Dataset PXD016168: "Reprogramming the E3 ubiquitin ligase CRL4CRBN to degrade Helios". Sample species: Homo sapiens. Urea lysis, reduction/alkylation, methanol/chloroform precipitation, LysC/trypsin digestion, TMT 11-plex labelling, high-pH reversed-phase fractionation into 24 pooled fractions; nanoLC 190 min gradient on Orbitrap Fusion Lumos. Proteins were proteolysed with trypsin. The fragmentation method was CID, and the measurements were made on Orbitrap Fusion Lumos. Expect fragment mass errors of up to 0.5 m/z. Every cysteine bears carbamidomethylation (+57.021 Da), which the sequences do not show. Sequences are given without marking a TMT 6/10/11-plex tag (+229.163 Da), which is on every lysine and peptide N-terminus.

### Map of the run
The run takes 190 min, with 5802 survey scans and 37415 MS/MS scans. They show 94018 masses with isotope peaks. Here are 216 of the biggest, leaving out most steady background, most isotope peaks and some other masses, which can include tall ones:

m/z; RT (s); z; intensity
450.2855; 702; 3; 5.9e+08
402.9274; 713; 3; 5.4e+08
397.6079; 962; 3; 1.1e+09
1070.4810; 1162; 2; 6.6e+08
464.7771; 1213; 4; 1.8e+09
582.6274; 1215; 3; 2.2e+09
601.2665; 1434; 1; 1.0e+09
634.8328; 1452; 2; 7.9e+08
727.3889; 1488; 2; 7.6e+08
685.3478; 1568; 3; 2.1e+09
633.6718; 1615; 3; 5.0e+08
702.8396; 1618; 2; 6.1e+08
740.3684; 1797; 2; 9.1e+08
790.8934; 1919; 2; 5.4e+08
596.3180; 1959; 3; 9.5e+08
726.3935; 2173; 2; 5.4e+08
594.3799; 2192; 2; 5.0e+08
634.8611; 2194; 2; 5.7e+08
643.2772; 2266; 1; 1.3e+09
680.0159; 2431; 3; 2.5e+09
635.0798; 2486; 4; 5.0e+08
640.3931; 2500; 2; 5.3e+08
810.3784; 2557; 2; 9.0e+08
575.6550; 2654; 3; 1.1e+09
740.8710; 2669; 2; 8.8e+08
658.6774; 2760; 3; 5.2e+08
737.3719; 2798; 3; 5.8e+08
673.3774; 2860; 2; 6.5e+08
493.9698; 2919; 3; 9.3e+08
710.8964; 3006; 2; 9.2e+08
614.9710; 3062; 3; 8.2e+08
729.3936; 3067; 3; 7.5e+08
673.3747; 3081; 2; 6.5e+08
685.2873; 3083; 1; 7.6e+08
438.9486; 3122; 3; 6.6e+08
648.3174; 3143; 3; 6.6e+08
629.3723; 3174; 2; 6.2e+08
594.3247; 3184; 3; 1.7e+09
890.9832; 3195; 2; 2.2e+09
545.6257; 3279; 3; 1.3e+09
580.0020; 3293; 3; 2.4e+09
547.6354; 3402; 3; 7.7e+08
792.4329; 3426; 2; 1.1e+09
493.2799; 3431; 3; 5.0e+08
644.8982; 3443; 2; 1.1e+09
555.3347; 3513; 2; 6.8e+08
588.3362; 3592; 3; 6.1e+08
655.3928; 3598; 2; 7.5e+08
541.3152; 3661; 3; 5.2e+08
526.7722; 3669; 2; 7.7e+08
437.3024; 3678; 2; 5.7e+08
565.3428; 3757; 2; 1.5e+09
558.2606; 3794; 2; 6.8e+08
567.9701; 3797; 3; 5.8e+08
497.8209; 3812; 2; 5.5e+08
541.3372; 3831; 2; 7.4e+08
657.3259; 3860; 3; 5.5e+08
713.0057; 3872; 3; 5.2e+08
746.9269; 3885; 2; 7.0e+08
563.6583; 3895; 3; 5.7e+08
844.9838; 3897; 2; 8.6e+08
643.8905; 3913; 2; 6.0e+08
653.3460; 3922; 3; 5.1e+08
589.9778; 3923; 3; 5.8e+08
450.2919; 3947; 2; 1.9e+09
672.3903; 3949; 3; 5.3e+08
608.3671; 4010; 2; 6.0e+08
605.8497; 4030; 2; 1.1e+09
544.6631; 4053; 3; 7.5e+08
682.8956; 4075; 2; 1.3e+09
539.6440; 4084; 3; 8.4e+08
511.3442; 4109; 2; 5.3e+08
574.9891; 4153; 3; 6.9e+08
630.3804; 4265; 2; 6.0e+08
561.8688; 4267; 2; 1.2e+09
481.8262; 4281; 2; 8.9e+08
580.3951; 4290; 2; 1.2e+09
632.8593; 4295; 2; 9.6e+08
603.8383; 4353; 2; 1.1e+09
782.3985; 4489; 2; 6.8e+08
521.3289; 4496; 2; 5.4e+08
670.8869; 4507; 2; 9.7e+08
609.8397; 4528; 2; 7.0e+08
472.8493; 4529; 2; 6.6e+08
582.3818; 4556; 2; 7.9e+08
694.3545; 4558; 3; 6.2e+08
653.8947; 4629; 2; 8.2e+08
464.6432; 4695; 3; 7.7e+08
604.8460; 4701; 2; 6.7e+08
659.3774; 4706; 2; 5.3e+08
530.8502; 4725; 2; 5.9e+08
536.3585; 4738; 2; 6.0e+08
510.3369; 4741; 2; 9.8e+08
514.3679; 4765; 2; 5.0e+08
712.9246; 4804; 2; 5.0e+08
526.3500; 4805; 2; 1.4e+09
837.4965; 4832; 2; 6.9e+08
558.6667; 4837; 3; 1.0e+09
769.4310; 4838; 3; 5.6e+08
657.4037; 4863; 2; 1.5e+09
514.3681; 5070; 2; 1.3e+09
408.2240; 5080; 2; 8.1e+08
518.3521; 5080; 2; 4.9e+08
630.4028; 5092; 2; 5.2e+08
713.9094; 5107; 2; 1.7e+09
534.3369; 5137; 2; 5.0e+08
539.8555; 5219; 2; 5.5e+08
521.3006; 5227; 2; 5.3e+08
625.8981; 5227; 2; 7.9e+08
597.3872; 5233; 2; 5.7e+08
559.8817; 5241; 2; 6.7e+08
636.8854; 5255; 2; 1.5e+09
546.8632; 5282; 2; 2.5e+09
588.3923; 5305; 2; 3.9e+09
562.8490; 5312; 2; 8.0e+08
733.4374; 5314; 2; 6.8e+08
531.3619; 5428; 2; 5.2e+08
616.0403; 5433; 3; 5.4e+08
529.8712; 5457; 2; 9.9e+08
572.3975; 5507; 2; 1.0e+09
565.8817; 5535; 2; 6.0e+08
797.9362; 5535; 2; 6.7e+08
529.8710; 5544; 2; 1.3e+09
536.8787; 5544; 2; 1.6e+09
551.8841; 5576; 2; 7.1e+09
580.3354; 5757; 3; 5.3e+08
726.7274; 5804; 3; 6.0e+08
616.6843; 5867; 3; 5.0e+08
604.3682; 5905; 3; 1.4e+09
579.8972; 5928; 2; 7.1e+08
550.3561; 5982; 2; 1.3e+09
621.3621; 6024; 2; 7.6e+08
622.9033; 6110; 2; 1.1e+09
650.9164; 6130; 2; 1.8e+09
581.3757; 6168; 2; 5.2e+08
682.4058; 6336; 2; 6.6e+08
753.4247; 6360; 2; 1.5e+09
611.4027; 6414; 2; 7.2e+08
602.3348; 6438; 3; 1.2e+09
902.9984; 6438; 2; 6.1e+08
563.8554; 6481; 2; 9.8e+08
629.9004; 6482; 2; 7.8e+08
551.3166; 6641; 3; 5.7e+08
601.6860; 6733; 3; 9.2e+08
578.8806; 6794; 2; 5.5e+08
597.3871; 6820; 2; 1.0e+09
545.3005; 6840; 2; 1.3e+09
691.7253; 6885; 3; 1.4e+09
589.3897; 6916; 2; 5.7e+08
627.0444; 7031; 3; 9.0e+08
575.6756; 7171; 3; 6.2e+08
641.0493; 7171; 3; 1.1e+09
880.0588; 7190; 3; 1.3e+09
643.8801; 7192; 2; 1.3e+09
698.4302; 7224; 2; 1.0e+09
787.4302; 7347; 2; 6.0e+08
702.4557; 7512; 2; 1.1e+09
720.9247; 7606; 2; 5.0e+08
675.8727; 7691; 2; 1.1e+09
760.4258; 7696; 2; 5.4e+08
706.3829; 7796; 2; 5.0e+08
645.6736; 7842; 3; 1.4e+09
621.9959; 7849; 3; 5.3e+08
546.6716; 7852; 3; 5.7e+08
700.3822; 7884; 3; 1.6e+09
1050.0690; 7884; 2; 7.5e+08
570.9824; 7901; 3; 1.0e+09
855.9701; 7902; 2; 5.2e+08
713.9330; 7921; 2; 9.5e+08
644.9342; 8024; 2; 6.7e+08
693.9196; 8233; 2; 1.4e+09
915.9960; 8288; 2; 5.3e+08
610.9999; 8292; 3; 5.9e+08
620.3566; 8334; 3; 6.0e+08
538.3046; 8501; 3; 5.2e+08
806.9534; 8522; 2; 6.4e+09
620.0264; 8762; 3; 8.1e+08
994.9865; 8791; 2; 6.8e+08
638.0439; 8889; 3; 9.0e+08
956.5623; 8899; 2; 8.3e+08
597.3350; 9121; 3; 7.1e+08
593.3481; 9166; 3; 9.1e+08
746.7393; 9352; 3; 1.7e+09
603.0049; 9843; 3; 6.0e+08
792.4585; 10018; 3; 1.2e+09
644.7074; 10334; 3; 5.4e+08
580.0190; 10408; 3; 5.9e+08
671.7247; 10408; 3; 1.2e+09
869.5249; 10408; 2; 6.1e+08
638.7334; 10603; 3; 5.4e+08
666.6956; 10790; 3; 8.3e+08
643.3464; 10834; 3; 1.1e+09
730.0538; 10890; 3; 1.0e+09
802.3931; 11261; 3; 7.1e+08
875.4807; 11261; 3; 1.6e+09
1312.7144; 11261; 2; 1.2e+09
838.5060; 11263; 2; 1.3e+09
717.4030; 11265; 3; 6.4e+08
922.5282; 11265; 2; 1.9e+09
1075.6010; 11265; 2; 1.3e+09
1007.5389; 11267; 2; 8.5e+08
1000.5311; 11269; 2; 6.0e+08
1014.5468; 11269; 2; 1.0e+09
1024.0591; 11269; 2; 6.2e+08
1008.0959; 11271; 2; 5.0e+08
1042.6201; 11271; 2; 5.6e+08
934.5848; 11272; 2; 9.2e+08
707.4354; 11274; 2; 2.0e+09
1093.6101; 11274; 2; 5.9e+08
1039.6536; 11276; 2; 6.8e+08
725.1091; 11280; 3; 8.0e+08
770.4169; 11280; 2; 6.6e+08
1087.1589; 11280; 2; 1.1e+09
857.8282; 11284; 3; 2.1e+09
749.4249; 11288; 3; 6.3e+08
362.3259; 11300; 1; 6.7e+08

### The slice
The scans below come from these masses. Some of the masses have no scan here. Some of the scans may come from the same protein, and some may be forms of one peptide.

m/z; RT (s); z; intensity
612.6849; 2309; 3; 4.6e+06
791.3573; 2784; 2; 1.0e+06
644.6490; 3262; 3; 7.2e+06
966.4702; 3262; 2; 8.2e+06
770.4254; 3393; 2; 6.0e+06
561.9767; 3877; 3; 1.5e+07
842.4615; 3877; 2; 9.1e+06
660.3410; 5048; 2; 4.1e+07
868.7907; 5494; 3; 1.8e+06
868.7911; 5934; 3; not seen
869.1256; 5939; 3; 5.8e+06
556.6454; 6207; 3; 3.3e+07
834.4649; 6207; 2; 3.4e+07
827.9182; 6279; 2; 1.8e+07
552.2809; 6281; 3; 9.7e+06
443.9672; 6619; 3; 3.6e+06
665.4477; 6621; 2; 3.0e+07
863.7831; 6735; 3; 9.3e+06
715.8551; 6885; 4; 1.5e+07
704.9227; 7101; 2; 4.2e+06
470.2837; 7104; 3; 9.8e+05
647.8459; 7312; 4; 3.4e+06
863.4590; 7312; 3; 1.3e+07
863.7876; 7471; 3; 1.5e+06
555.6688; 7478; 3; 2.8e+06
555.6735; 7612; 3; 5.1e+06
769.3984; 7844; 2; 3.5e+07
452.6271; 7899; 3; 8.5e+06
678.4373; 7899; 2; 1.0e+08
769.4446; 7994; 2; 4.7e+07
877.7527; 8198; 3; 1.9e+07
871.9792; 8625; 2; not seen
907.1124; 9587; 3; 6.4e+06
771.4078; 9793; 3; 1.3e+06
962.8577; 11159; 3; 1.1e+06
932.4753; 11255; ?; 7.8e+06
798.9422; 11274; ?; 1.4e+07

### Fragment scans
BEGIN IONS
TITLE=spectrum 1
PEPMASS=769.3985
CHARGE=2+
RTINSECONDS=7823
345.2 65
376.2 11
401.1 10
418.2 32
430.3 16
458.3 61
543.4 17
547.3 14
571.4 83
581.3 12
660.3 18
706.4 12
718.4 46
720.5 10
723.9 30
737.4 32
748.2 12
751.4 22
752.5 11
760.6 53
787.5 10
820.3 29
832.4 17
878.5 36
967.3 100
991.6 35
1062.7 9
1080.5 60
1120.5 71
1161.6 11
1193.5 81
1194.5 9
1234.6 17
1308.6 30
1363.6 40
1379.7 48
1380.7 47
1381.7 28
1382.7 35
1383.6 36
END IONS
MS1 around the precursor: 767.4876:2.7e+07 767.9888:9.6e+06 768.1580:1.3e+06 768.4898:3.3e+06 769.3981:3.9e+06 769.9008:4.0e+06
Fragment ions: 418.2: y3 +NER; 547.3: y4 +E; 660.3: y5 +L; 820.3: y6 +C; 967.3: y7 +F; 1080.5: y8 +I; 1193.5: y9 +L; 345.2: b1 +D; 458.3: b2 +L; 571.4: b3 +I; 718.4: b4 +F; 878.5: b5 +C; 991.6: b6 +L; 1120.5: b7 +E; 1234.6: b8 +N; 1363.6: b9 +E; 401.1: y3-NH3; 430.3: a2; 543.4: a3; 760.6: parent-H2O++; 1194.5: y9 iso1
Putative IDs: {"DLIFCLENER": "99%"}
Source protein: Transcription initiation factor TFIID subunit 4 (TAF4, O00268)

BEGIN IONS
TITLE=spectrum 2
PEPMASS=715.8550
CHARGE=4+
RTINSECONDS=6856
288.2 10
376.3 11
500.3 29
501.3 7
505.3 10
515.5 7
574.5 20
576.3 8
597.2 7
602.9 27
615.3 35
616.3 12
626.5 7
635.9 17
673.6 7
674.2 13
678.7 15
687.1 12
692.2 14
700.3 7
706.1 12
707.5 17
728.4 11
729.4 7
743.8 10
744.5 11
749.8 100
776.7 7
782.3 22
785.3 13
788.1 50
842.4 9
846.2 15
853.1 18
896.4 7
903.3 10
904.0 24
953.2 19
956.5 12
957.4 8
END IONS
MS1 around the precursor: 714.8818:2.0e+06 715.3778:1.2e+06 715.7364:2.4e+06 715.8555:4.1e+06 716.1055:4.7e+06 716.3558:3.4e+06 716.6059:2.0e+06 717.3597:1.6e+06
Fragment ions: 288.2: y2 +LR; 500.3: y4 +PD; 615.3: y5 +D; 728.4: y6 +L; 842.4: y7 +N; 956.5: y8 +N; 574.5: b8++; 743.8: b11++ +PQN; 846.2: b13++ +GF; 903.3: b14++ +D; 602.9: b14+++; 953.2: b15++ +V; 635.9: b15+++; 749.8: b18+++ +NNL; 788.1: b19+++ +D; 896.4: b22+++ +PDL; 501.3: y4 iso1; 616.3: y5 iso1; 729.4: y6 iso1; 957.4: y8 iso1
Putative IDs: {"HVSHVGWDPQNGFDVNNLDPDLR": "99%"}
Source protein: Actin nucleation-promoting factor WAS (WAS, P42768)

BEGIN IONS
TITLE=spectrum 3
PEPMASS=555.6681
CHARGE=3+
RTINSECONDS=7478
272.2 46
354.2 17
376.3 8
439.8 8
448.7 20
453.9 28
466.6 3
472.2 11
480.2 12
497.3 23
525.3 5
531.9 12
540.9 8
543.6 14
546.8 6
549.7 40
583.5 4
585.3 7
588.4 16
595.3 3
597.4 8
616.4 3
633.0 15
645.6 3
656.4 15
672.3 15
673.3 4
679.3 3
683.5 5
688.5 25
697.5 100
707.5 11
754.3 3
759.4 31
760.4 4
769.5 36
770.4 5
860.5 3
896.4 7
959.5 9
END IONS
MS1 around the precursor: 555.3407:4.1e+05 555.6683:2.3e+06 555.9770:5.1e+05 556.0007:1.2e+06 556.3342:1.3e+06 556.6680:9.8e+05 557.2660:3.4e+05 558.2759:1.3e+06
Fragment ions: 272.2: y2 +PR; 472.2: y4 +AE; 585.3: y5 +L; 672.3: y6 +S; 759.4: y7 +S; 896.4: y8 +H; 448.7: y8++; 656.4: b4; 769.5: b5 +I; 453.9: b6++ +H; 497.3: b7++ +S; 540.9: b8++ +S; 597.4: b9++ +L; 633.0: b10++ +A; 697.5: b11++ +E; 439.8: y8-H2O++; 525.3: b3-H2O; 531.9: b8-H2O++; 588.4: b9-H2O++; 688.5: b11-H2O++; 549.7: parent-H2O+++; 673.3: y6 iso1; 760.4: y7 iso1; 770.4: b5 iso1
Putative IDs: {"IISIIHSSLAEPR": "99%"}
Source protein: Fatty acid synthase (FASN, P49327)

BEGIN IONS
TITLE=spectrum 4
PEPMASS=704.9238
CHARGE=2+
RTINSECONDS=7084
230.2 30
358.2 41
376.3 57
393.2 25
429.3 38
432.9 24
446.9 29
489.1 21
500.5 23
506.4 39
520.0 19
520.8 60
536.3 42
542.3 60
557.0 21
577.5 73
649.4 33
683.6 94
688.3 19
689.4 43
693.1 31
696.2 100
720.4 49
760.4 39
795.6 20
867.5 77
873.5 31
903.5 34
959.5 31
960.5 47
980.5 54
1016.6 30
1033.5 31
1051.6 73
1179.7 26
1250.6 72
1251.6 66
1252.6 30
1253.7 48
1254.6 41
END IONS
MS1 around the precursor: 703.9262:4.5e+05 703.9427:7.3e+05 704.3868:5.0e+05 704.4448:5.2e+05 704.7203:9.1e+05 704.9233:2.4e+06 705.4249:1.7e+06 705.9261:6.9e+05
Fragment ions: 376.3: y1 +K; 536.3: y2 +C; 649.4: y3 +L; 720.4: y4 +A; 867.5: y5 +F; 980.5: y6 +L; 1051.6: y7 +A; 358.2: b1 +Q; 429.3: b2 +A; 542.3: b3 +L; 689.4: b4 +F; 760.4: b5 +A; 873.5: b6 +L; 1033.5: b7 +C; 696.2: parent-H2O++
Putative IDs: {"QALFALCK": "99%"}
Source protein: Serine-protein kinase ATM (ATM, Q13315)

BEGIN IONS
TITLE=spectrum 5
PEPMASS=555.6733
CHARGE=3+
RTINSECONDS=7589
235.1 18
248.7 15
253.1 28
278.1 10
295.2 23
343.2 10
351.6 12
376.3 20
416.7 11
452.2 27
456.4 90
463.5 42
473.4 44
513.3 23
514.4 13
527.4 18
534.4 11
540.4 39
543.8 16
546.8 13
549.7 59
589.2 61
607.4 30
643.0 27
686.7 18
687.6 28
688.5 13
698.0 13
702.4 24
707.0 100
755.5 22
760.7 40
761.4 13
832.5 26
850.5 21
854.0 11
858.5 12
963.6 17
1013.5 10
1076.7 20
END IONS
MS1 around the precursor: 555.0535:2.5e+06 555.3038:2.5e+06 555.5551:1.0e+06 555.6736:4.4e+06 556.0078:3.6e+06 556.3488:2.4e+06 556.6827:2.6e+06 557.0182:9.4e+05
Fragment ions: 253.1: y2 +PH; 452.2: y4 +AQ; 589.2: y5 +H; 295.2: y5++; 702.4: y6 +L; 351.6: y6++; 1013.5: y9 +PTL; 343.2: b1 +L; 456.4: b2 +L; 850.5: b6; 963.6: b7 +L; 1076.7: b8 +L; 607.4: b9++ +H; 643.0: b10++ +A; 707.0: b11++ +Q; 755.5: b12++ +P; 546.8: y10-H2O++; 416.7: b6-H2O++; 473.4: b7-H2O++; 698.0: b11-H2O++; 527.4: a3; 235.1: y2-H2O or y6+++; 549.7: parent-H2O+++
Putative IDs: {"LLVPPTLLHAQPH": "99%"}
Source protein: Lysine-specific demethylase RSBN1L (RSBN1L, Q6PCB5)

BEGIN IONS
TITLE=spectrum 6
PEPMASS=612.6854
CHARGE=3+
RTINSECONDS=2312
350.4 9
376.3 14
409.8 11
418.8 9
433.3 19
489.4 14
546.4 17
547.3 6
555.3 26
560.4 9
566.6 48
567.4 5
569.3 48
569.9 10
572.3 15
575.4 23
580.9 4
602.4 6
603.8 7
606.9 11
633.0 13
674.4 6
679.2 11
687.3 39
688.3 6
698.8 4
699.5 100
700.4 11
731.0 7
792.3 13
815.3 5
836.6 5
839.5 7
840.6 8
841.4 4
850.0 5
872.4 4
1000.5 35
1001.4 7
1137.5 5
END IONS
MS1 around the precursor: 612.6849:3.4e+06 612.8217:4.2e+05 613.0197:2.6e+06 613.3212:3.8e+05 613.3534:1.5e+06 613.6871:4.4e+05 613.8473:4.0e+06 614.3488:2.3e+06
Fragment ions: 376.3: y1 +K; 489.4: y2 +L; 602.4: y3 +L; 699.5: y4 +P; 350.4: y4++; 836.6: y5 +H; 418.8: y5++; 575.4: y8++ +QGQ; 633.0: y9++ +D; 572.3: b4; 687.3: b5 +D; 815.3: b6 +Q; 872.4: b7 +G; 1000.5: b8 +Q; 1137.5: b9 +H; 569.3: b9++; 674.4: b11++ +PL; 731.0: b12++ +L; 555.3: b4-NH3; 560.4: b9-H2O++; 606.9: parent-H2O+++; 688.3: b5 iso1; 700.4: y4 iso1; 1001.4: b8 iso1
Putative IDs: {"GVADDQGQHPLLK": "99%"}
Source protein: ATR-interacting protein (ATRIP, Q8WXE1)

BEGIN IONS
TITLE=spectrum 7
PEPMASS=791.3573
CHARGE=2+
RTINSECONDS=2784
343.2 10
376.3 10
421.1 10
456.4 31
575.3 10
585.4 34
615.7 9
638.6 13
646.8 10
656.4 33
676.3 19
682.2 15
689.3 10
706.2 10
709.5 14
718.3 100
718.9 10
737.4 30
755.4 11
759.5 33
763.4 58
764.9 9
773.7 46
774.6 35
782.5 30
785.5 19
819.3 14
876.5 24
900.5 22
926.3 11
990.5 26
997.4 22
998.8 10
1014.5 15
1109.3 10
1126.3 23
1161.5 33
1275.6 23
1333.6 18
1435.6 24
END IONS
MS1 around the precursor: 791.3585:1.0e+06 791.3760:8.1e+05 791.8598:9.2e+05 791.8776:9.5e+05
Fragment ions: 421.1: y3 +NCQ; 682.2: y5 +NM[Oxidation]; 926.3: y7 +ED; 997.4: y8 +A; 1126.3: y9 +E; 343.2: b1 +L; 456.4: b2 +I; 585.4: b3 +E; 656.4: b4 +A; 785.5: b5 +E; 900.5: b6 +D; 1014.5: b7 +N; 1161.5: b8 +M[Oxidation]; 1275.6: b9 +N; 1435.6: b10 +C; 1109.3: y9-NH3; 782.5: parent-H2O++
Putative IDs: {"LIEAEDNM[Oxidation]NCQ": "99%"}
Source protein: Small nuclear ribonucleoprotein Sm D3 (SNRPD3, P62318)

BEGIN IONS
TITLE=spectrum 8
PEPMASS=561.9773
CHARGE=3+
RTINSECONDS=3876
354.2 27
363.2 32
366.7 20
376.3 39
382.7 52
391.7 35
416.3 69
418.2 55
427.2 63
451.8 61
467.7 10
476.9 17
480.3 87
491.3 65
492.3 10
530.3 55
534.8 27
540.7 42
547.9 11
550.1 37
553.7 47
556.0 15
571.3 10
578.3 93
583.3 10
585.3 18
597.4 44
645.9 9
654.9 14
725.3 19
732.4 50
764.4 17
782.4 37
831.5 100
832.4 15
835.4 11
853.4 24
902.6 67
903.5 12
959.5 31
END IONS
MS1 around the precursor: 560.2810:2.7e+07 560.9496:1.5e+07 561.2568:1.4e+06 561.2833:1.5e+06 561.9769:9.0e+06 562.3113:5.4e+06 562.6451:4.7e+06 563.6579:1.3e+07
Fragment ions: 376.3: y1 +K; 491.3: y2 +D; 578.3: y3 +S; 725.3: y4 +M[Oxidation]; 363.2: y4++; 782.4: y5 +G; 391.7: y5++; 853.4: y6 +A; 427.2: y6++; 476.9: y7++ +V; 585.3: b3 +QNL; 732.4: b4 +F; 366.7: b4++; 831.5: b5 +V; 416.3: b5++; 902.6: b6 +A; 451.8: b6++; 959.5: b7 +G; 480.3: b7++; 553.7: b8++ +M[Oxidation]; 597.4: b9++ +S; 764.4: y5-H2O; 835.4: y6-H2O; 467.7: y7-H2O++; 645.9: b10-H2O++; 654.9: b10++ or y10-H2O++; 556.0: parent-H2O+++; 492.3: y2 iso1; 832.4: b5 iso1; 903.5: b6 iso1
Putative IDs: {"QNLFVAGM[Oxidation]SDK": "98%"}
Source protein: Pre-mRNA-processing factor 17 (CDC40, O60508)

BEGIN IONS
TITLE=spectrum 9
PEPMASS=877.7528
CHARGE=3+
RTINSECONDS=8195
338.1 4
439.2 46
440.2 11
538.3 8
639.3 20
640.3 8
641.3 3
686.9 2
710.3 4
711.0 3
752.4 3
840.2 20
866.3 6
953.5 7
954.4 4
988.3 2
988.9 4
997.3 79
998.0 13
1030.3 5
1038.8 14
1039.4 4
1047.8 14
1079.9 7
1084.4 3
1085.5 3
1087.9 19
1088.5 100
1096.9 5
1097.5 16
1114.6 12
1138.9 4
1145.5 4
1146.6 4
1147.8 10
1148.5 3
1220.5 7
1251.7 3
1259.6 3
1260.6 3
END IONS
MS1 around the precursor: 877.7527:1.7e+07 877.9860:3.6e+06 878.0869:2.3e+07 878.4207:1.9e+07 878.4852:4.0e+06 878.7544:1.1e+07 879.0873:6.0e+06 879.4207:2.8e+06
Fragment ions: 338.1: y2 +YR; 439.2: y3 +T; 538.3: y4 +V; 639.3: y5 +T; 752.4: y6 +I; 953.5: y8 +SN; 1084.4: y9 +M; 686.9: y11++ +CQ; 1088.5: y18++; 1259.6: b9; 710.3: b10++ +C; 840.2: b12++ +QM; 997.3: b15++ +SNI; 1047.8: b16++ +T; 1096.9: b17++ +V; 1147.8: b18++ +T; 1038.8: b16-H2O++ or b16-NH3++; 440.2: y3 iso1; 640.3: y5 iso1; 954.4: y8 iso1; 1260.6: b9 iso1
Putative IDs: {"LIEAEDNMNCQMSNITVTYR": "99%"}
Source protein: Small nuclear ribonucleoprotein Sm D3 (SNRPD3, P62318)

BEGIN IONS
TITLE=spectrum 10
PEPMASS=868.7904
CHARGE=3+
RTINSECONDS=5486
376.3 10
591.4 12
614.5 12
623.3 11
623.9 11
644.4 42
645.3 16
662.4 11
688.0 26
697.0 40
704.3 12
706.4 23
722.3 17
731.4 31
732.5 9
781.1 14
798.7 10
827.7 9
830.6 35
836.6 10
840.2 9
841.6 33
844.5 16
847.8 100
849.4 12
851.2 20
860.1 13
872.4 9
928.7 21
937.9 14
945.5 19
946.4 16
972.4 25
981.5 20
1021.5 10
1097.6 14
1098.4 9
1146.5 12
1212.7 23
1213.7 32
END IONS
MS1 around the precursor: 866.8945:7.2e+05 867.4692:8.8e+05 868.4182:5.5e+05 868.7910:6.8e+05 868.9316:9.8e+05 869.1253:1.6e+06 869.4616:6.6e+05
Fragment ions: 376.3: y1 +K; 644.4: y4 +PNG; 731.4: y5 +S; 844.5: y6 +L; 945.5: y7 +T; 1212.7: y10 +PAV; 706.4: b4; 1021.5: b7 +PSM; 623.3: b9++ +HS; 697.0: b10++ +M[Oxidation]; 781.1: b12++ +PA; 830.6: b13++ +V; 937.9: b15++ +TL; 688.0: b10-H2O++; 1097.6: y19-H2O++ or y9-H2O; 645.3: y4 iso1; 732.5: y5 iso1
Putative IDs: {"YIAEPSMHSM[Oxidation]PAVTLSPNGK": "95%"}
Source protein: Pre-mRNA-processing factor 17 (CDC40, O60508)

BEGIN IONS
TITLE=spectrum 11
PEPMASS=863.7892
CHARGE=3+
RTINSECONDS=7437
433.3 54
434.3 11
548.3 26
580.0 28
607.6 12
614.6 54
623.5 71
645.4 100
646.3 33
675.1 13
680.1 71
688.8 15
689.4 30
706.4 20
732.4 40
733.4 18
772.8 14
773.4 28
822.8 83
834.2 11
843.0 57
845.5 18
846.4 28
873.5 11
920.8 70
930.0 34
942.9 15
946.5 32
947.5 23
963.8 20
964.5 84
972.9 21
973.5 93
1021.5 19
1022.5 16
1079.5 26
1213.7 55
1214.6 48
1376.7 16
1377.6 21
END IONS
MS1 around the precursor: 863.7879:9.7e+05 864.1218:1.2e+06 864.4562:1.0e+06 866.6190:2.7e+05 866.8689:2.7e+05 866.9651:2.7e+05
Against scan 10, this peptide measures about 15.00 Da lighter. Recurring here: scan 10's b4 and b9++. Moved by the same mass, divided by the ion's charge: that scan's b13++ to 822.8.
Fragment ions: 433.3: y2 +GK; 548.3: y3 +N[Deamidated]; 645.4: y4 +P; 732.4: y5 +S; 845.5: y6 +L; 946.5: y7 +T; 1213.7: y10 +PAV; 607.6: y10++; 942.9: y16++; 706.4: b4; 580.0: b8++; 623.5: b9++ +S; 1376.7: b10 +M; 688.8: b10++; 772.8: b12++ +PA; 822.8: b13++ +V; 972.9: b16++ +TLS; 1079.5: b18++ +PN[Deamidated]; 680.1: b10-H2O++; 1021.5: b7 or b17++; 434.3: y2 iso1; 646.3: y4 iso1; 733.4: y5 iso1; 947.5: y7 iso1; 1214.6: y10 iso1
Putative IDs: {"YIAEPSMHSMPAVTLSPN[Deamidated]GK": "98%"}
Source protein: Pre-mRNA-processing factor 17 (CDC40, O60508)

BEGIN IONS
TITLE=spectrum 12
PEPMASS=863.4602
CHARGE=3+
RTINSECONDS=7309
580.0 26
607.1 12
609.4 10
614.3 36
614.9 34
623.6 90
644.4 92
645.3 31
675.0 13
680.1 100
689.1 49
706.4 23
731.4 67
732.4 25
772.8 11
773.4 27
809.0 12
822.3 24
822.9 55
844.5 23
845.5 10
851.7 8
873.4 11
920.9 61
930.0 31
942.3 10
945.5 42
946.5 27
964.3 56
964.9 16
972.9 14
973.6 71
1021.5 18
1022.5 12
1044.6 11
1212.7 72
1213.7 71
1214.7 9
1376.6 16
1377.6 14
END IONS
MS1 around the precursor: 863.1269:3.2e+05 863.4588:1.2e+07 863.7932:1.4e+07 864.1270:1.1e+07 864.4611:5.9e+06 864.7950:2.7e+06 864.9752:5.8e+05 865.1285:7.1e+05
Relative to scan 11, the neutral mass is about 0.99 Da lighter. Shared peaks include that scan's b4, b8++, b9++, b10, b10++, b12++, b13++ and b16++.
Fragment ions: 644.4: y4; 731.4: y5 +S; 844.5: y6 +L; 945.5: y7 +T; 1044.6: y8 +V; 1212.7: y10 +PA; 607.1: y10++; 942.3: y16++; 706.4: b4; 580.0: b8++; 623.6: b9++ +S; 1376.6: b10 +M; 689.1: b10++; 772.8: b12++ +PA; 822.3: b13++ +V; 873.4: b14++ +T; 930.0: b15++ +L; 972.9: b16++ +S; 1021.5: b7 or b17++; 645.3: y4 iso1; 732.4: y5 iso1; 845.5: y6 iso1; 946.5: y7 iso1; 1377.6: b10 iso1
Putative IDs: {"YIAEPSMHSMPAVTLSPNGK": "99%"}
Source protein: Pre-mRNA-processing factor 17 (CDC40, O60508)

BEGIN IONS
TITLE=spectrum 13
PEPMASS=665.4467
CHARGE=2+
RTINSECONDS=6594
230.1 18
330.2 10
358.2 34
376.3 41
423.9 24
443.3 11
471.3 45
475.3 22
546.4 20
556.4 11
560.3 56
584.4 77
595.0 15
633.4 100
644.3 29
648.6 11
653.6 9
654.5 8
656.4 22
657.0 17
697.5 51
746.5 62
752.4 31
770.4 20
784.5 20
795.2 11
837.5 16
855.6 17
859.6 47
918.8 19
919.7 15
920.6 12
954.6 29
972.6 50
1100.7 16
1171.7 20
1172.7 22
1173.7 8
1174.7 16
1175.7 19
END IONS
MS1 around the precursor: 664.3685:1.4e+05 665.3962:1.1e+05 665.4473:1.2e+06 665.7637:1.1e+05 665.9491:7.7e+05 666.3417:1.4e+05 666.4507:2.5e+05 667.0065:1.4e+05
Fragment ions: 376.3: y1 +K; 475.3: y2 +V; 546.4: y3 +A; 633.4: y4 +S; 746.5: y5 +I; 859.6: y6 +L; 972.6: y7 +L; 358.2: b1 +Q; 471.3: b2 +L; 584.4: b3 +L; 697.5: b4 +I; 784.5: b5 +S; 855.6: b6 +A; 954.6: b7 +V; 837.5: b6-H2O; 330.2: a1; 443.3: a2; 556.4: a3; 656.4: parent-H2O++
Putative IDs: {"QLLISAVK": "99%"}
Source protein: Ribonuclease P protein subunit p14 (RPP14, O95059)

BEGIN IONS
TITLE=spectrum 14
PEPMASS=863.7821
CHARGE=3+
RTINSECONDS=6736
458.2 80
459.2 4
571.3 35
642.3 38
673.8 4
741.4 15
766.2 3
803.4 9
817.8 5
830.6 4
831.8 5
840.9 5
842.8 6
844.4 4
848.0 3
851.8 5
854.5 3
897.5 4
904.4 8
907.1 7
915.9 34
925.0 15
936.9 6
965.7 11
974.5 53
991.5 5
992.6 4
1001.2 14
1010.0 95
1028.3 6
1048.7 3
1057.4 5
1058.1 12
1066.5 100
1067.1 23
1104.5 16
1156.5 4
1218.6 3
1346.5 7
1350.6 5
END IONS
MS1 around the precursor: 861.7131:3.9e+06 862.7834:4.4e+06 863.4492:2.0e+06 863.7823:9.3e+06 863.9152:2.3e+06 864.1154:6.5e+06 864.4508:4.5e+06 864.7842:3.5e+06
Fragment ions: 458.2: y4; 571.3: y5 +L; 642.3: y6 +A; 741.4: y7 +V; 854.5: y8 +L; 1156.5: y11 +NST; 803.4: b6; 904.4: b7 +T; 991.5: b8 +S; 1104.5: b9 +L; 1218.6: b10 +N; 1346.5: b11 +Q; 673.8: b11++; 817.8: b14++ +SNS; 925.0: b16++ +TL; 974.5: b17++ +V; 1010.0: b18++ +A; 1066.5: b19++ +L; 915.9: b16-H2O++; 965.7: b17-H2O++; 1001.2: b18-H2O++; 459.2: y4 iso1; 992.6: b8 iso1
Putative IDs: {"NSSDGLTSLNQSNSTLVALPEGR": "99%"}
Source protein: Zinc finger protein 507 (ZNF507, Q8TCN5)

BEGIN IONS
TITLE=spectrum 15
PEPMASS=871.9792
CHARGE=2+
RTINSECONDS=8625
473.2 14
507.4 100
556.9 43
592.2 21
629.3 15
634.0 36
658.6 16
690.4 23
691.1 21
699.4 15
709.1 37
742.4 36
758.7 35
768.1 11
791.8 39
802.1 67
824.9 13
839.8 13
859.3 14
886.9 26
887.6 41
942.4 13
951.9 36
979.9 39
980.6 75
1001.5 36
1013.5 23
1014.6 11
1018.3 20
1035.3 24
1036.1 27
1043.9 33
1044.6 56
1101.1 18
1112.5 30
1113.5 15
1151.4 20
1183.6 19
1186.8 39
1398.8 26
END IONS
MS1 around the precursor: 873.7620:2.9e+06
Fragment ions: 1001.5: y9; 1398.8: y13; 629.3: b4; 742.4: b5 +L; 691.1: y13-H2O++
Putative IDs: {"DVNALPETLSDALR": "90%"}
Source protein: Midasin (MDN1, Q9NU22)

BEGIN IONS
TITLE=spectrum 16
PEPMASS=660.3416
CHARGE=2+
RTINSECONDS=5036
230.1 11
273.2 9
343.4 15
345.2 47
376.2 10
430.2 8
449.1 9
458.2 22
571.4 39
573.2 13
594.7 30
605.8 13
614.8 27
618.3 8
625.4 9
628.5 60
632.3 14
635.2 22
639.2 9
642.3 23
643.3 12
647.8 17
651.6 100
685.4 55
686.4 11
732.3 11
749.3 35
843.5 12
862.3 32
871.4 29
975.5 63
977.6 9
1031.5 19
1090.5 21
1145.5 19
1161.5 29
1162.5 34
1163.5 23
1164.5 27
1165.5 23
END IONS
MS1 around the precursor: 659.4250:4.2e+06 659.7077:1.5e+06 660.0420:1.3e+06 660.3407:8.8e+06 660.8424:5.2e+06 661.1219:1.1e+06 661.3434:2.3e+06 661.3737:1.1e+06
Fragment ions: 449.1: y3 +CNR; 635.2: y4 +W; 749.3: y5 +N; 862.3: y6 +L; 975.5: y7 +L; 345.2: b1 +D; 458.2: b2 +L; 571.4: b3 +L; 685.4: b4 +N; 871.4: b5 +W; 1031.5: b6 +C; 1145.5: b7 +N; 618.3: y4-NH3; 732.3: y5-NH3; 430.2: a2; 843.5: a5; 651.6: parent-H2O++; 686.4: b4 iso1
Putative IDs: {"DLLNWCNR": "99%"}
Source protein: Midasin (MDN1, Q9NU22)

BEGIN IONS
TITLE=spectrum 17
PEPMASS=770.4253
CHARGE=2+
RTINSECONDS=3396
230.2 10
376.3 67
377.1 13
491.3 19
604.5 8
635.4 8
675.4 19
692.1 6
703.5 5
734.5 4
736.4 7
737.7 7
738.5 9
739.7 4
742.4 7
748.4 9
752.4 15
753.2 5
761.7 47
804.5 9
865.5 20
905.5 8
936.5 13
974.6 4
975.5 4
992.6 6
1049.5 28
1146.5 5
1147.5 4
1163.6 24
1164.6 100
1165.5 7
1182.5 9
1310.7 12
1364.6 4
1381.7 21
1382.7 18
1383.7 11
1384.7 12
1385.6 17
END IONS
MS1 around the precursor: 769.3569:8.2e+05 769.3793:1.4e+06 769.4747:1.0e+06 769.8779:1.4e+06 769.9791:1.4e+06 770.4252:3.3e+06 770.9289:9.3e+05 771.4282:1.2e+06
Fragment ions: 376.3: y1 +K; 604.5: y3 +LD; 675.4: y4 +A; 804.5: y5 +E; 905.5: y6 +T; 992.6: y7 +S; 1163.6: y9 +NG; 635.4: b4; 736.4: b5 +T; 865.5: b6 +E; 936.5: b7 +A; 1164.6: b9 +LD; 974.6: y7-H2O; 975.5: y7-NH3; 491.3: y2 or b2; 1049.5: b8 or y8; 761.7: parent-H2O++; 1165.5: b9 iso1
Putative IDs: {"FNGSTEALDK": "99%"}
Source protein: Neurabin-2 (PPP1R9B, Q96SB3)

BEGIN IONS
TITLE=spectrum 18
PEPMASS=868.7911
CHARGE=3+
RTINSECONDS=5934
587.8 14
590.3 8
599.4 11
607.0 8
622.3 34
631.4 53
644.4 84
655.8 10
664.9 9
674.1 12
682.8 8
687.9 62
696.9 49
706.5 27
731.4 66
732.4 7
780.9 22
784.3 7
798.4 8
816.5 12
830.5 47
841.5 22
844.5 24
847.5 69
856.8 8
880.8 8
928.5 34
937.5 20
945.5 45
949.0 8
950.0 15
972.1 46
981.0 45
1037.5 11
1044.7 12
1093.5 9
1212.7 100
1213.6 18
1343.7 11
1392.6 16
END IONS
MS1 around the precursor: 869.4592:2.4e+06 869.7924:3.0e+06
The same precursor as scan 10, but 7 min later. A modification may sit on another residue here, which would move the fragments between the two sites. The peaks in common include scan 10's b12++, b13++, b15++, y4, y5, y6, y7 and y10.
Fragment ions: 644.4: y4; 731.4: y5 +S; 844.5: y6 +L; 945.5: y7 +T; 1044.7: y8 +V; 1212.7: y10 +PA; 607.0: y10++; 1343.7: y11 +M; 784.3: y13++ +HS; 950.0: y16++ +PSM[Oxidation]; 706.5: b4; 1037.5: b7 +PSM[Oxidation]; 587.8: b8++ +H; 631.4: b9++ +S; 1392.6: b10 +M; 696.9: b10++; 780.9: b12++ +PA; 830.5: b13++ +V; 880.8: b14++ +T; 937.5: b15++ +L; 981.0: b16++ +S; 687.9: b10-H2O++; 972.1: b16-H2O++; 928.5: b15-H2O++ or y7-NH3; 732.4: y5 iso1; 1213.6: y10 iso1
Putative IDs: {"YIAEPSM[Oxidation]HSMPAVTLSPNGK": "99%"}
Source protein: Pre-mRNA-processing factor 17 (CDC40, O60508)

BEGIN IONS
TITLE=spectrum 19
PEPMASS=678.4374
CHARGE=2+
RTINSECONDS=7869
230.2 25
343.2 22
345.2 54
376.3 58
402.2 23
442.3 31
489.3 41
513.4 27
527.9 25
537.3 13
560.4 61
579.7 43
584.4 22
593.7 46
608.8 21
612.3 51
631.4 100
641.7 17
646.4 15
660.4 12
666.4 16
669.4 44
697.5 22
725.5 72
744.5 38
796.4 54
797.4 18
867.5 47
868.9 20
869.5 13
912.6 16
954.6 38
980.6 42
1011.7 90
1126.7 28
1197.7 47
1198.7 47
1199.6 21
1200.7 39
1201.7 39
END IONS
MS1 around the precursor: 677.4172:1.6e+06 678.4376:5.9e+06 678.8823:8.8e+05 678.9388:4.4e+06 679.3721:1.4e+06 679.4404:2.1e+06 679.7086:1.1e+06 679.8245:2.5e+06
Fragment ions: 376.3: y1 +K; 489.3: y2 +L; 560.4: y3 +A; 631.4: y4 +A; 744.5: y5 +L; 954.6: y7 +PL; 1011.7: y8 +G; 345.2: b1 +D; 402.2: b2 +G; 612.3: b4 +PL; 725.5: b5 +L; 796.4: b6 +A; 867.5: b7 +A; 980.6: b8 +L; 584.4: a4; 697.5: a5; 669.4: parent-H2O++; 797.4: b6 iso1
Putative IDs: {"DGPLLAALK": "99%"}
Source protein: Midasin (MDN1, Q9NU22)

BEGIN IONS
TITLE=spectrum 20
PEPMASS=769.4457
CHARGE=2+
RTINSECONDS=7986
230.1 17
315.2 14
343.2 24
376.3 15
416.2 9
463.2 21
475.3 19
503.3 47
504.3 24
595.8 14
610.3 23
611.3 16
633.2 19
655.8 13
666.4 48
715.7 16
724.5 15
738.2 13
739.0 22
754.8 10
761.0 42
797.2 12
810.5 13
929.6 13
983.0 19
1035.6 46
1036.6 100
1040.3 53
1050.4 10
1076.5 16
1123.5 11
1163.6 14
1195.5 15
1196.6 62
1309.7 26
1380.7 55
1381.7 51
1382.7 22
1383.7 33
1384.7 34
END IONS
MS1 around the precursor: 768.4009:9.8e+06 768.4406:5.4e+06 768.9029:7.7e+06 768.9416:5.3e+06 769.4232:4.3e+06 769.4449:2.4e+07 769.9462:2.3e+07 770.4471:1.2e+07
Fragment ions: 376.3: y1 +K; 463.2: y2 +S; 610.3: y3 +F; 810.5: y5 +SL; 1035.6: y7 +PQ; 1195.5: y8 +C; 343.2: b1 +L; 503.3: b2 +C; 315.2: a1; 475.3: a2
Putative IDs: {"LCPQSLFSK": "99%"}
Source protein: Midasin (MDN1, Q9NU22)

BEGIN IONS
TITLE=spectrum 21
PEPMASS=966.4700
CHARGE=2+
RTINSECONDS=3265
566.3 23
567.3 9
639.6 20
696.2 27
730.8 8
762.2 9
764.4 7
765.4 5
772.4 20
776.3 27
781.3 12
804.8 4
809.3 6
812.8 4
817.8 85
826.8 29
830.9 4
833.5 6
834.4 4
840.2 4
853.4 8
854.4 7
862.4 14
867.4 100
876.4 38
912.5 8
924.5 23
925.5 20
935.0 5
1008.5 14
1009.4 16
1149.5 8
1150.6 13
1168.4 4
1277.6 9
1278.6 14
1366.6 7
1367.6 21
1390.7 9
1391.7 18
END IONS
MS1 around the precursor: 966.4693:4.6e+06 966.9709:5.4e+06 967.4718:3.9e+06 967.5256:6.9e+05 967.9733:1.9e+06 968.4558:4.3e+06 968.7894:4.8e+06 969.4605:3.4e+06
Fragment ions: 1008.5: y9; 1168.4: y10 +C; 1366.6: y12 +PT; 566.3: b3 +HAQ; 764.4: b5 +PT; 924.5: b6 +C; 1149.5: b9 +PGA; 1277.6: b10 +Q; 639.6: b10++; 1390.7: b11 +L; 876.4: b14++ +CTV; 1150.6: y10-H2O; 567.3: b3 iso1
Putative IDs: {"HAQPTCPGAQLCTVY": "99%"}
Source protein: Fatty acid synthase (FASN, P49327)

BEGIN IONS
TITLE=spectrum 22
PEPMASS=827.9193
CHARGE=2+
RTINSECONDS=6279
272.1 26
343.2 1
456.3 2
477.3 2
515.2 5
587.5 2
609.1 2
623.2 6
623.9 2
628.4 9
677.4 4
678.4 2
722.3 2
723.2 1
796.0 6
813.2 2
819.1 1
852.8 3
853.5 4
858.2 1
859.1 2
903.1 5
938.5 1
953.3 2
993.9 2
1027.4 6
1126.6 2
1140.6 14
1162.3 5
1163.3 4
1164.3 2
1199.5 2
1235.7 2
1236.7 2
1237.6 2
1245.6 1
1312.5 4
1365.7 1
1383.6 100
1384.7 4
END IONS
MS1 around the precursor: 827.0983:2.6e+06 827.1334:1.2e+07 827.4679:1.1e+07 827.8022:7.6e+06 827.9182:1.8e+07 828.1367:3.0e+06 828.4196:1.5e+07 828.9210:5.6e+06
Fragment ions: 272.1: y2 +PR; 515.2: y4 +QD; 1027.4: y8; 1199.5: y10 +GD; 1312.5: y11 +I; 456.3: b2 +II; 628.4: b4 +GD; 938.5: b6 +YF; 1140.6: b8 +SD; 1383.6: b10 +QD; 1365.7: b10-H2O; 1384.7: b10 iso1
Putative IDs: {"IIGDYFSDQDPR": "99%"}
Source protein: Integrator complex subunit 4 (INTS4, Q96HW7)

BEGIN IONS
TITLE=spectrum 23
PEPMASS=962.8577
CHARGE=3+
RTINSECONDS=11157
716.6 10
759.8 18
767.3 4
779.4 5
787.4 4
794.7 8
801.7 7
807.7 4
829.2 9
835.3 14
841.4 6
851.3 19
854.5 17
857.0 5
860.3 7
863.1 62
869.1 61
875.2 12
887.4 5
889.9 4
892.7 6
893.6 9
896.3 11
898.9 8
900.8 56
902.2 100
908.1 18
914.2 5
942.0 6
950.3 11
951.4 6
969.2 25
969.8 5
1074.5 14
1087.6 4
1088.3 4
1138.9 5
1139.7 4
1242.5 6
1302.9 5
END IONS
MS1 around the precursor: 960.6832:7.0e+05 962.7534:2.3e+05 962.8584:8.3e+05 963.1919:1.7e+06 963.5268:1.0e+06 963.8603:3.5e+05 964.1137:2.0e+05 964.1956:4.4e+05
Fragment ions: 950.3: y9; 1087.6: y10 +H; 829.2: y15++; 1074.5: b8; 794.7: b12++; 851.3: b13++ +L; 900.8: b14++ +V; 969.2: b15++ +H; 716.6: b17+++ +PI; 759.8: b18+++ +E; 875.2: b22+++; 908.1: b23+++ +V; 835.3: y8-H2O or b21-H2O+++; 951.4: y9 iso1
Putative IDs: {"LNSVQSSERPLFLVHPIEGSTTVF": "80%", "anything else": "20%"}
Source protein: Fatty acid synthase (FASN, P49327), if the peptide is right

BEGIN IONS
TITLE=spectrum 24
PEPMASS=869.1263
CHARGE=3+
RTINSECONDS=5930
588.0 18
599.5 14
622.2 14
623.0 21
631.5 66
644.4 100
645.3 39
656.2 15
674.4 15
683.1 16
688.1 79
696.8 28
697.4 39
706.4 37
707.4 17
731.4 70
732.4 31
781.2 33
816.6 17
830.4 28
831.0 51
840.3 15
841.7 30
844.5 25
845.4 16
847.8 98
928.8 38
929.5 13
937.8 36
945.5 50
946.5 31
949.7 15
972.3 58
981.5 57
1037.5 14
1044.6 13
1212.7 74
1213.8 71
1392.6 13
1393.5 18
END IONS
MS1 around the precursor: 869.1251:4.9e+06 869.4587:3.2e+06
Fragment ions: 644.4: y4; 731.4: y5 +S; 844.5: y6 +L; 945.5: y7 +T; 1044.6: y8 +V; 1212.7: y10 +PA; 706.4: b4; 1037.5: b7 +PSM[Oxidation]; 588.0: b8++ +H; 631.5: b9++ +S; 1392.6: b10 +M; 696.8: b10++; 781.2: b12++ +PA; 830.4: b13++ +V; 937.8: b15++ +TL; 645.3: y4 iso1; 707.4: b4 iso1; 732.4: y5 iso1; 845.4: y6 iso1; 946.5: y7 iso1; 1213.8: y10 iso1
Putative IDs: {"YIAEPSM[Oxidation]HSMPAVTLSPNGK at M+1": "95%"}
Source protein: Pre-mRNA-processing factor 17 (CDC40, O60508)

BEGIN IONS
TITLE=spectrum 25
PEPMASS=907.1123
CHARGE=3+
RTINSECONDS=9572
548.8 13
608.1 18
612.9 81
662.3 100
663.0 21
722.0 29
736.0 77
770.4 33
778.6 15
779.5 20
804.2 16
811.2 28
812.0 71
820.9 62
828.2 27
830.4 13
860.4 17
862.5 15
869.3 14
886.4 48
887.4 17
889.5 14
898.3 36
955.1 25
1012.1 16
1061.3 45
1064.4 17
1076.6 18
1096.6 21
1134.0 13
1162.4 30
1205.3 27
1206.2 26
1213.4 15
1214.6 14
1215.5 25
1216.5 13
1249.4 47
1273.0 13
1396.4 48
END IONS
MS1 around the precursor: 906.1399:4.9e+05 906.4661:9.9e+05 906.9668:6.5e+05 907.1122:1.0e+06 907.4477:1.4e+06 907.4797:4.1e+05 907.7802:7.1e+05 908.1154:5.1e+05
Fragment ions: 811.2: y6; 898.3: y7 +S; 1061.3: y8 +Y; 1162.4: y9 +T; 1249.4: y10 +S; 1396.4: y11 +F; 812.0: y13++ +QV; 869.3: y14++ +I; 886.4: b6; 1096.6: b8 +PI; 548.8: b8++; 612.9: b9++ +Q; 662.3: b10++ +V; 736.0: b11++ +F; 779.5: b12++ +S; 830.4: b13++ +T; 955.1: b15++ +YS; 1012.1: b16++ +N; 1076.6: b17++ +E; 1134.0: b18++ +D; 1215.5: b19++ +Y; 1273.0: b20++ +D; 770.4: b12-H2O++; 820.9: b13-H2O++; 887.4: b6 iso1
Putative IDs: {"IHFSTAPIQVFSTYSNEDYDR": "99%"}
Source protein: Neurabin-2 (PPP1R9B, Q96SB3)

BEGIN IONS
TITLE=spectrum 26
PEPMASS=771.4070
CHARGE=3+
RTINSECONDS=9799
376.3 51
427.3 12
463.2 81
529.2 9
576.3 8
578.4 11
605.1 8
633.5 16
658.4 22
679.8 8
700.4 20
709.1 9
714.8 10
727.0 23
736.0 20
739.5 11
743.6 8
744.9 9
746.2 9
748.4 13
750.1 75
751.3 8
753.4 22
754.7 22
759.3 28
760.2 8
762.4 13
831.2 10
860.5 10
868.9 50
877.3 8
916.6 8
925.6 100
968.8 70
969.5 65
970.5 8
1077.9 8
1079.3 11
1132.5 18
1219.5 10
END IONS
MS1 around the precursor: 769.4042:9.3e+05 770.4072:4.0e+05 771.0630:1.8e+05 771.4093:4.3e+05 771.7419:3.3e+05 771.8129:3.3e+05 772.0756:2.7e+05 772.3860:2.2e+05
Fragment ions: 376.3: y1 +K; 463.2: y2 +S; 576.3: y3 +L; 633.5: y4 +G; 748.4: y5 +D; 529.2: b2 +WL; 658.4: b3 +E; 969.5: b6 +PTI; 1132.5: b7 +Y; 1219.5: b8 +S; 868.9: b13++; 925.6: b14++ +L; 968.8: b15++ +S; 916.6: b14-H2O++; 970.5: b6 iso1
Putative IDs: {"WLEPTIYSSEEDGLSK": "99%"}
Source protein: Autophagy-related protein 2 homolog B (ATG2B, Q96BY7)

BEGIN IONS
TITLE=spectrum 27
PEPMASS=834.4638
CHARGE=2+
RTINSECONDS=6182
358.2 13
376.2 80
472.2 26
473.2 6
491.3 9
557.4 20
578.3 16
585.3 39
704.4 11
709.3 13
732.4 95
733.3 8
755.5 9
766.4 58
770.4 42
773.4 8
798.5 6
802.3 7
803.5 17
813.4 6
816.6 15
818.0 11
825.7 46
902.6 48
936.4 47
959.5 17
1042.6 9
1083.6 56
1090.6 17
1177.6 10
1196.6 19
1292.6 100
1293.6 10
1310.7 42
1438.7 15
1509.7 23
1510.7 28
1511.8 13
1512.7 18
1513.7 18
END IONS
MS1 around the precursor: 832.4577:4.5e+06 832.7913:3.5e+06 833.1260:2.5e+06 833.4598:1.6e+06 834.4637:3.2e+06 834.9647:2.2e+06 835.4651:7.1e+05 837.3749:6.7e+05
Compared with scan 8, this peptide measures about 16.00 Da lighter. The peaks in common include scan 8's b3, b4, b6, b7, y1, y2 and y3. Moved by the same mass: scan 8's y4 to 709.3, y5 to 766.4.
Fragment ions: 376.2: y1 +K; 491.3: y2 +D; 578.3: y3 +S; 709.3: y4 +M; 766.4: y5 +G; 936.4: y7 +VA; 1083.6: y8 +F; 1196.6: y9 +L; 1310.7: y10 +N; 358.2: b1 +Q; 472.2: b2 +N; 585.3: b3 +L; 732.4: b4 +F; 902.6: b6 +VA; 959.5: b7 +G; 1090.6: b8 +M; 1177.6: b9 +S; 1292.6: b10 +D; 813.4: b5-H2O; 557.4: a3; 704.4: a4; 803.5: a5; 825.7: parent-H2O++; 733.3: b4 iso1
Putative IDs: {"QNLFVAGMSDK": "98%"}
Source protein: Pre-mRNA-processing factor 17 (CDC40, O60508)

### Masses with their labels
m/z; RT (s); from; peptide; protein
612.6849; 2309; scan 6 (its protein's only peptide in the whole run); GVADDQGQHPLLK; ATRIP (rests on one peptide)
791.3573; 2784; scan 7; LIEAEDNM[Oxidation]NCQ; SNRPD3
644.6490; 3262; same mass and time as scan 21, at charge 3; HAQPTCPGAQLCTVY; FASN
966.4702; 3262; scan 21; HAQPTCPGAQLCTVY; FASN
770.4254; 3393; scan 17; FNGSTEALDK; PPP1R9B
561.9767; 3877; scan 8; QNLFVAGM[Oxidation]SDK; CDC40
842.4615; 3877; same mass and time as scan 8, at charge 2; QNLFVAGM[Oxidation]SDK; CDC40
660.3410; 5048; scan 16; DLLNWCNR; MDN1
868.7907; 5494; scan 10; YIAEPSMHSM[Oxidation]PAVTLSPNGK; CDC40
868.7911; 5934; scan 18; YIAEPSM[Oxidation]HSMPAVTLSPNGK; CDC40
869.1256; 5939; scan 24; YIAEPSM[Oxidation]HSMPAVTLSPNGK at M+1; CDC40
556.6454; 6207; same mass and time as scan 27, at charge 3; QNLFVAGMSDK; CDC40
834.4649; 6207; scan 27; QNLFVAGMSDK; CDC40
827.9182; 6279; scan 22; IIGDYFSDQDPR; INTS4
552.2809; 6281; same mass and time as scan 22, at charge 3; IIGDYFSDQDPR; INTS4
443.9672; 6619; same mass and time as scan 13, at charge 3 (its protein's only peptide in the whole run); QLLISAVK; RPP14 (rests on one peptide)
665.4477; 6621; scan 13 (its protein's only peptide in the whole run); QLLISAVK; RPP14 (rests on one peptide)
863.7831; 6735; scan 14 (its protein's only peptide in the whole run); NSSDGLTSLNQSNSTLVALPEGR; ZNF507 (rests on one peptide)
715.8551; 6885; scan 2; HVSHVGWDPQNGFDVNNLDPDLR; WAS
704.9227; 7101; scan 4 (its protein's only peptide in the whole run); QALFALCK; ATM (rests on one peptide)
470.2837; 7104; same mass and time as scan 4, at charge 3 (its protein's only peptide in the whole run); QALFALCK; ATM (rests on one peptide)
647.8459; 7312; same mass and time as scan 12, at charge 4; YIAEPSMHSMPAVTLSPNGK; CDC40
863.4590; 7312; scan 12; YIAEPSMHSMPAVTLSPNGK; CDC40
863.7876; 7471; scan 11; YIAEPSMHSMPAVTLSPN[Deamidated]GK; CDC40
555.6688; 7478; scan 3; IISIIHSSLAEPR; FASN
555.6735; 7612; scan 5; LLVPPTLLHAQPH; RSBN1L
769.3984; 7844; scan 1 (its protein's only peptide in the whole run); DLIFCLENER; TAF4 (rests on one peptide)
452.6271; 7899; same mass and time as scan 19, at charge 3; DGPLLAALK; MDN1
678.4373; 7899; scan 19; DGPLLAALK; MDN1
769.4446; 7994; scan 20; LCPQSLFSK; MDN1
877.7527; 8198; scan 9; LIEAEDNMNCQMSNITVTYR; SNRPD3
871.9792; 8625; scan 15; DVNALPETLSDALR; MDN1
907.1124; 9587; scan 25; IHFSTAPIQVFSTYSNEDYDR; PPP1R9B
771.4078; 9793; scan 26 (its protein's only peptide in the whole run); WLEPTIYSSEEDGLSK; ATG2B (rests on one peptide)
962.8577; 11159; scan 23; LNSVQSSERPLFLVHPIEGSTTVF (uncertain); FASN, if the peptide is right
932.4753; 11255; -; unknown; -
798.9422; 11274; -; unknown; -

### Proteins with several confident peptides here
- Scans 3 and 21: 2 peptides of Fatty acid synthase (FASN, P49327). These scans cover residues 1553-1567 and 2493-2505 of its 2511 residues. Scan 23 may belong here too.
- Scans 7 and 9: 2 peptides of Small nuclear ribonucleoprotein Sm D3 (SNRPD3, P62318). These scans cover residues 32-51 of its 126 residues.
- Scans 8, 10, 11, 12, 18, 24 and 27: 2 peptides of Pre-mRNA-processing factor 17 (CDC40, O60508). These scans cover residues 388-398 and 455-474 of its 579 residues.
- Scans 15, 16, 19 and 20: 4 peptides of Midasin (MDN1, Q9NU22). These scans cover residues 549-556, 1331-1339, 1807-1815 and 5571-5584 of its 5596 residues.
- Scans 17 and 25: 2 peptides of Neurabin-2 (PPP1R9B, Q96SB3). These scans cover residues 189-198 and 449-469 of its 817 residues.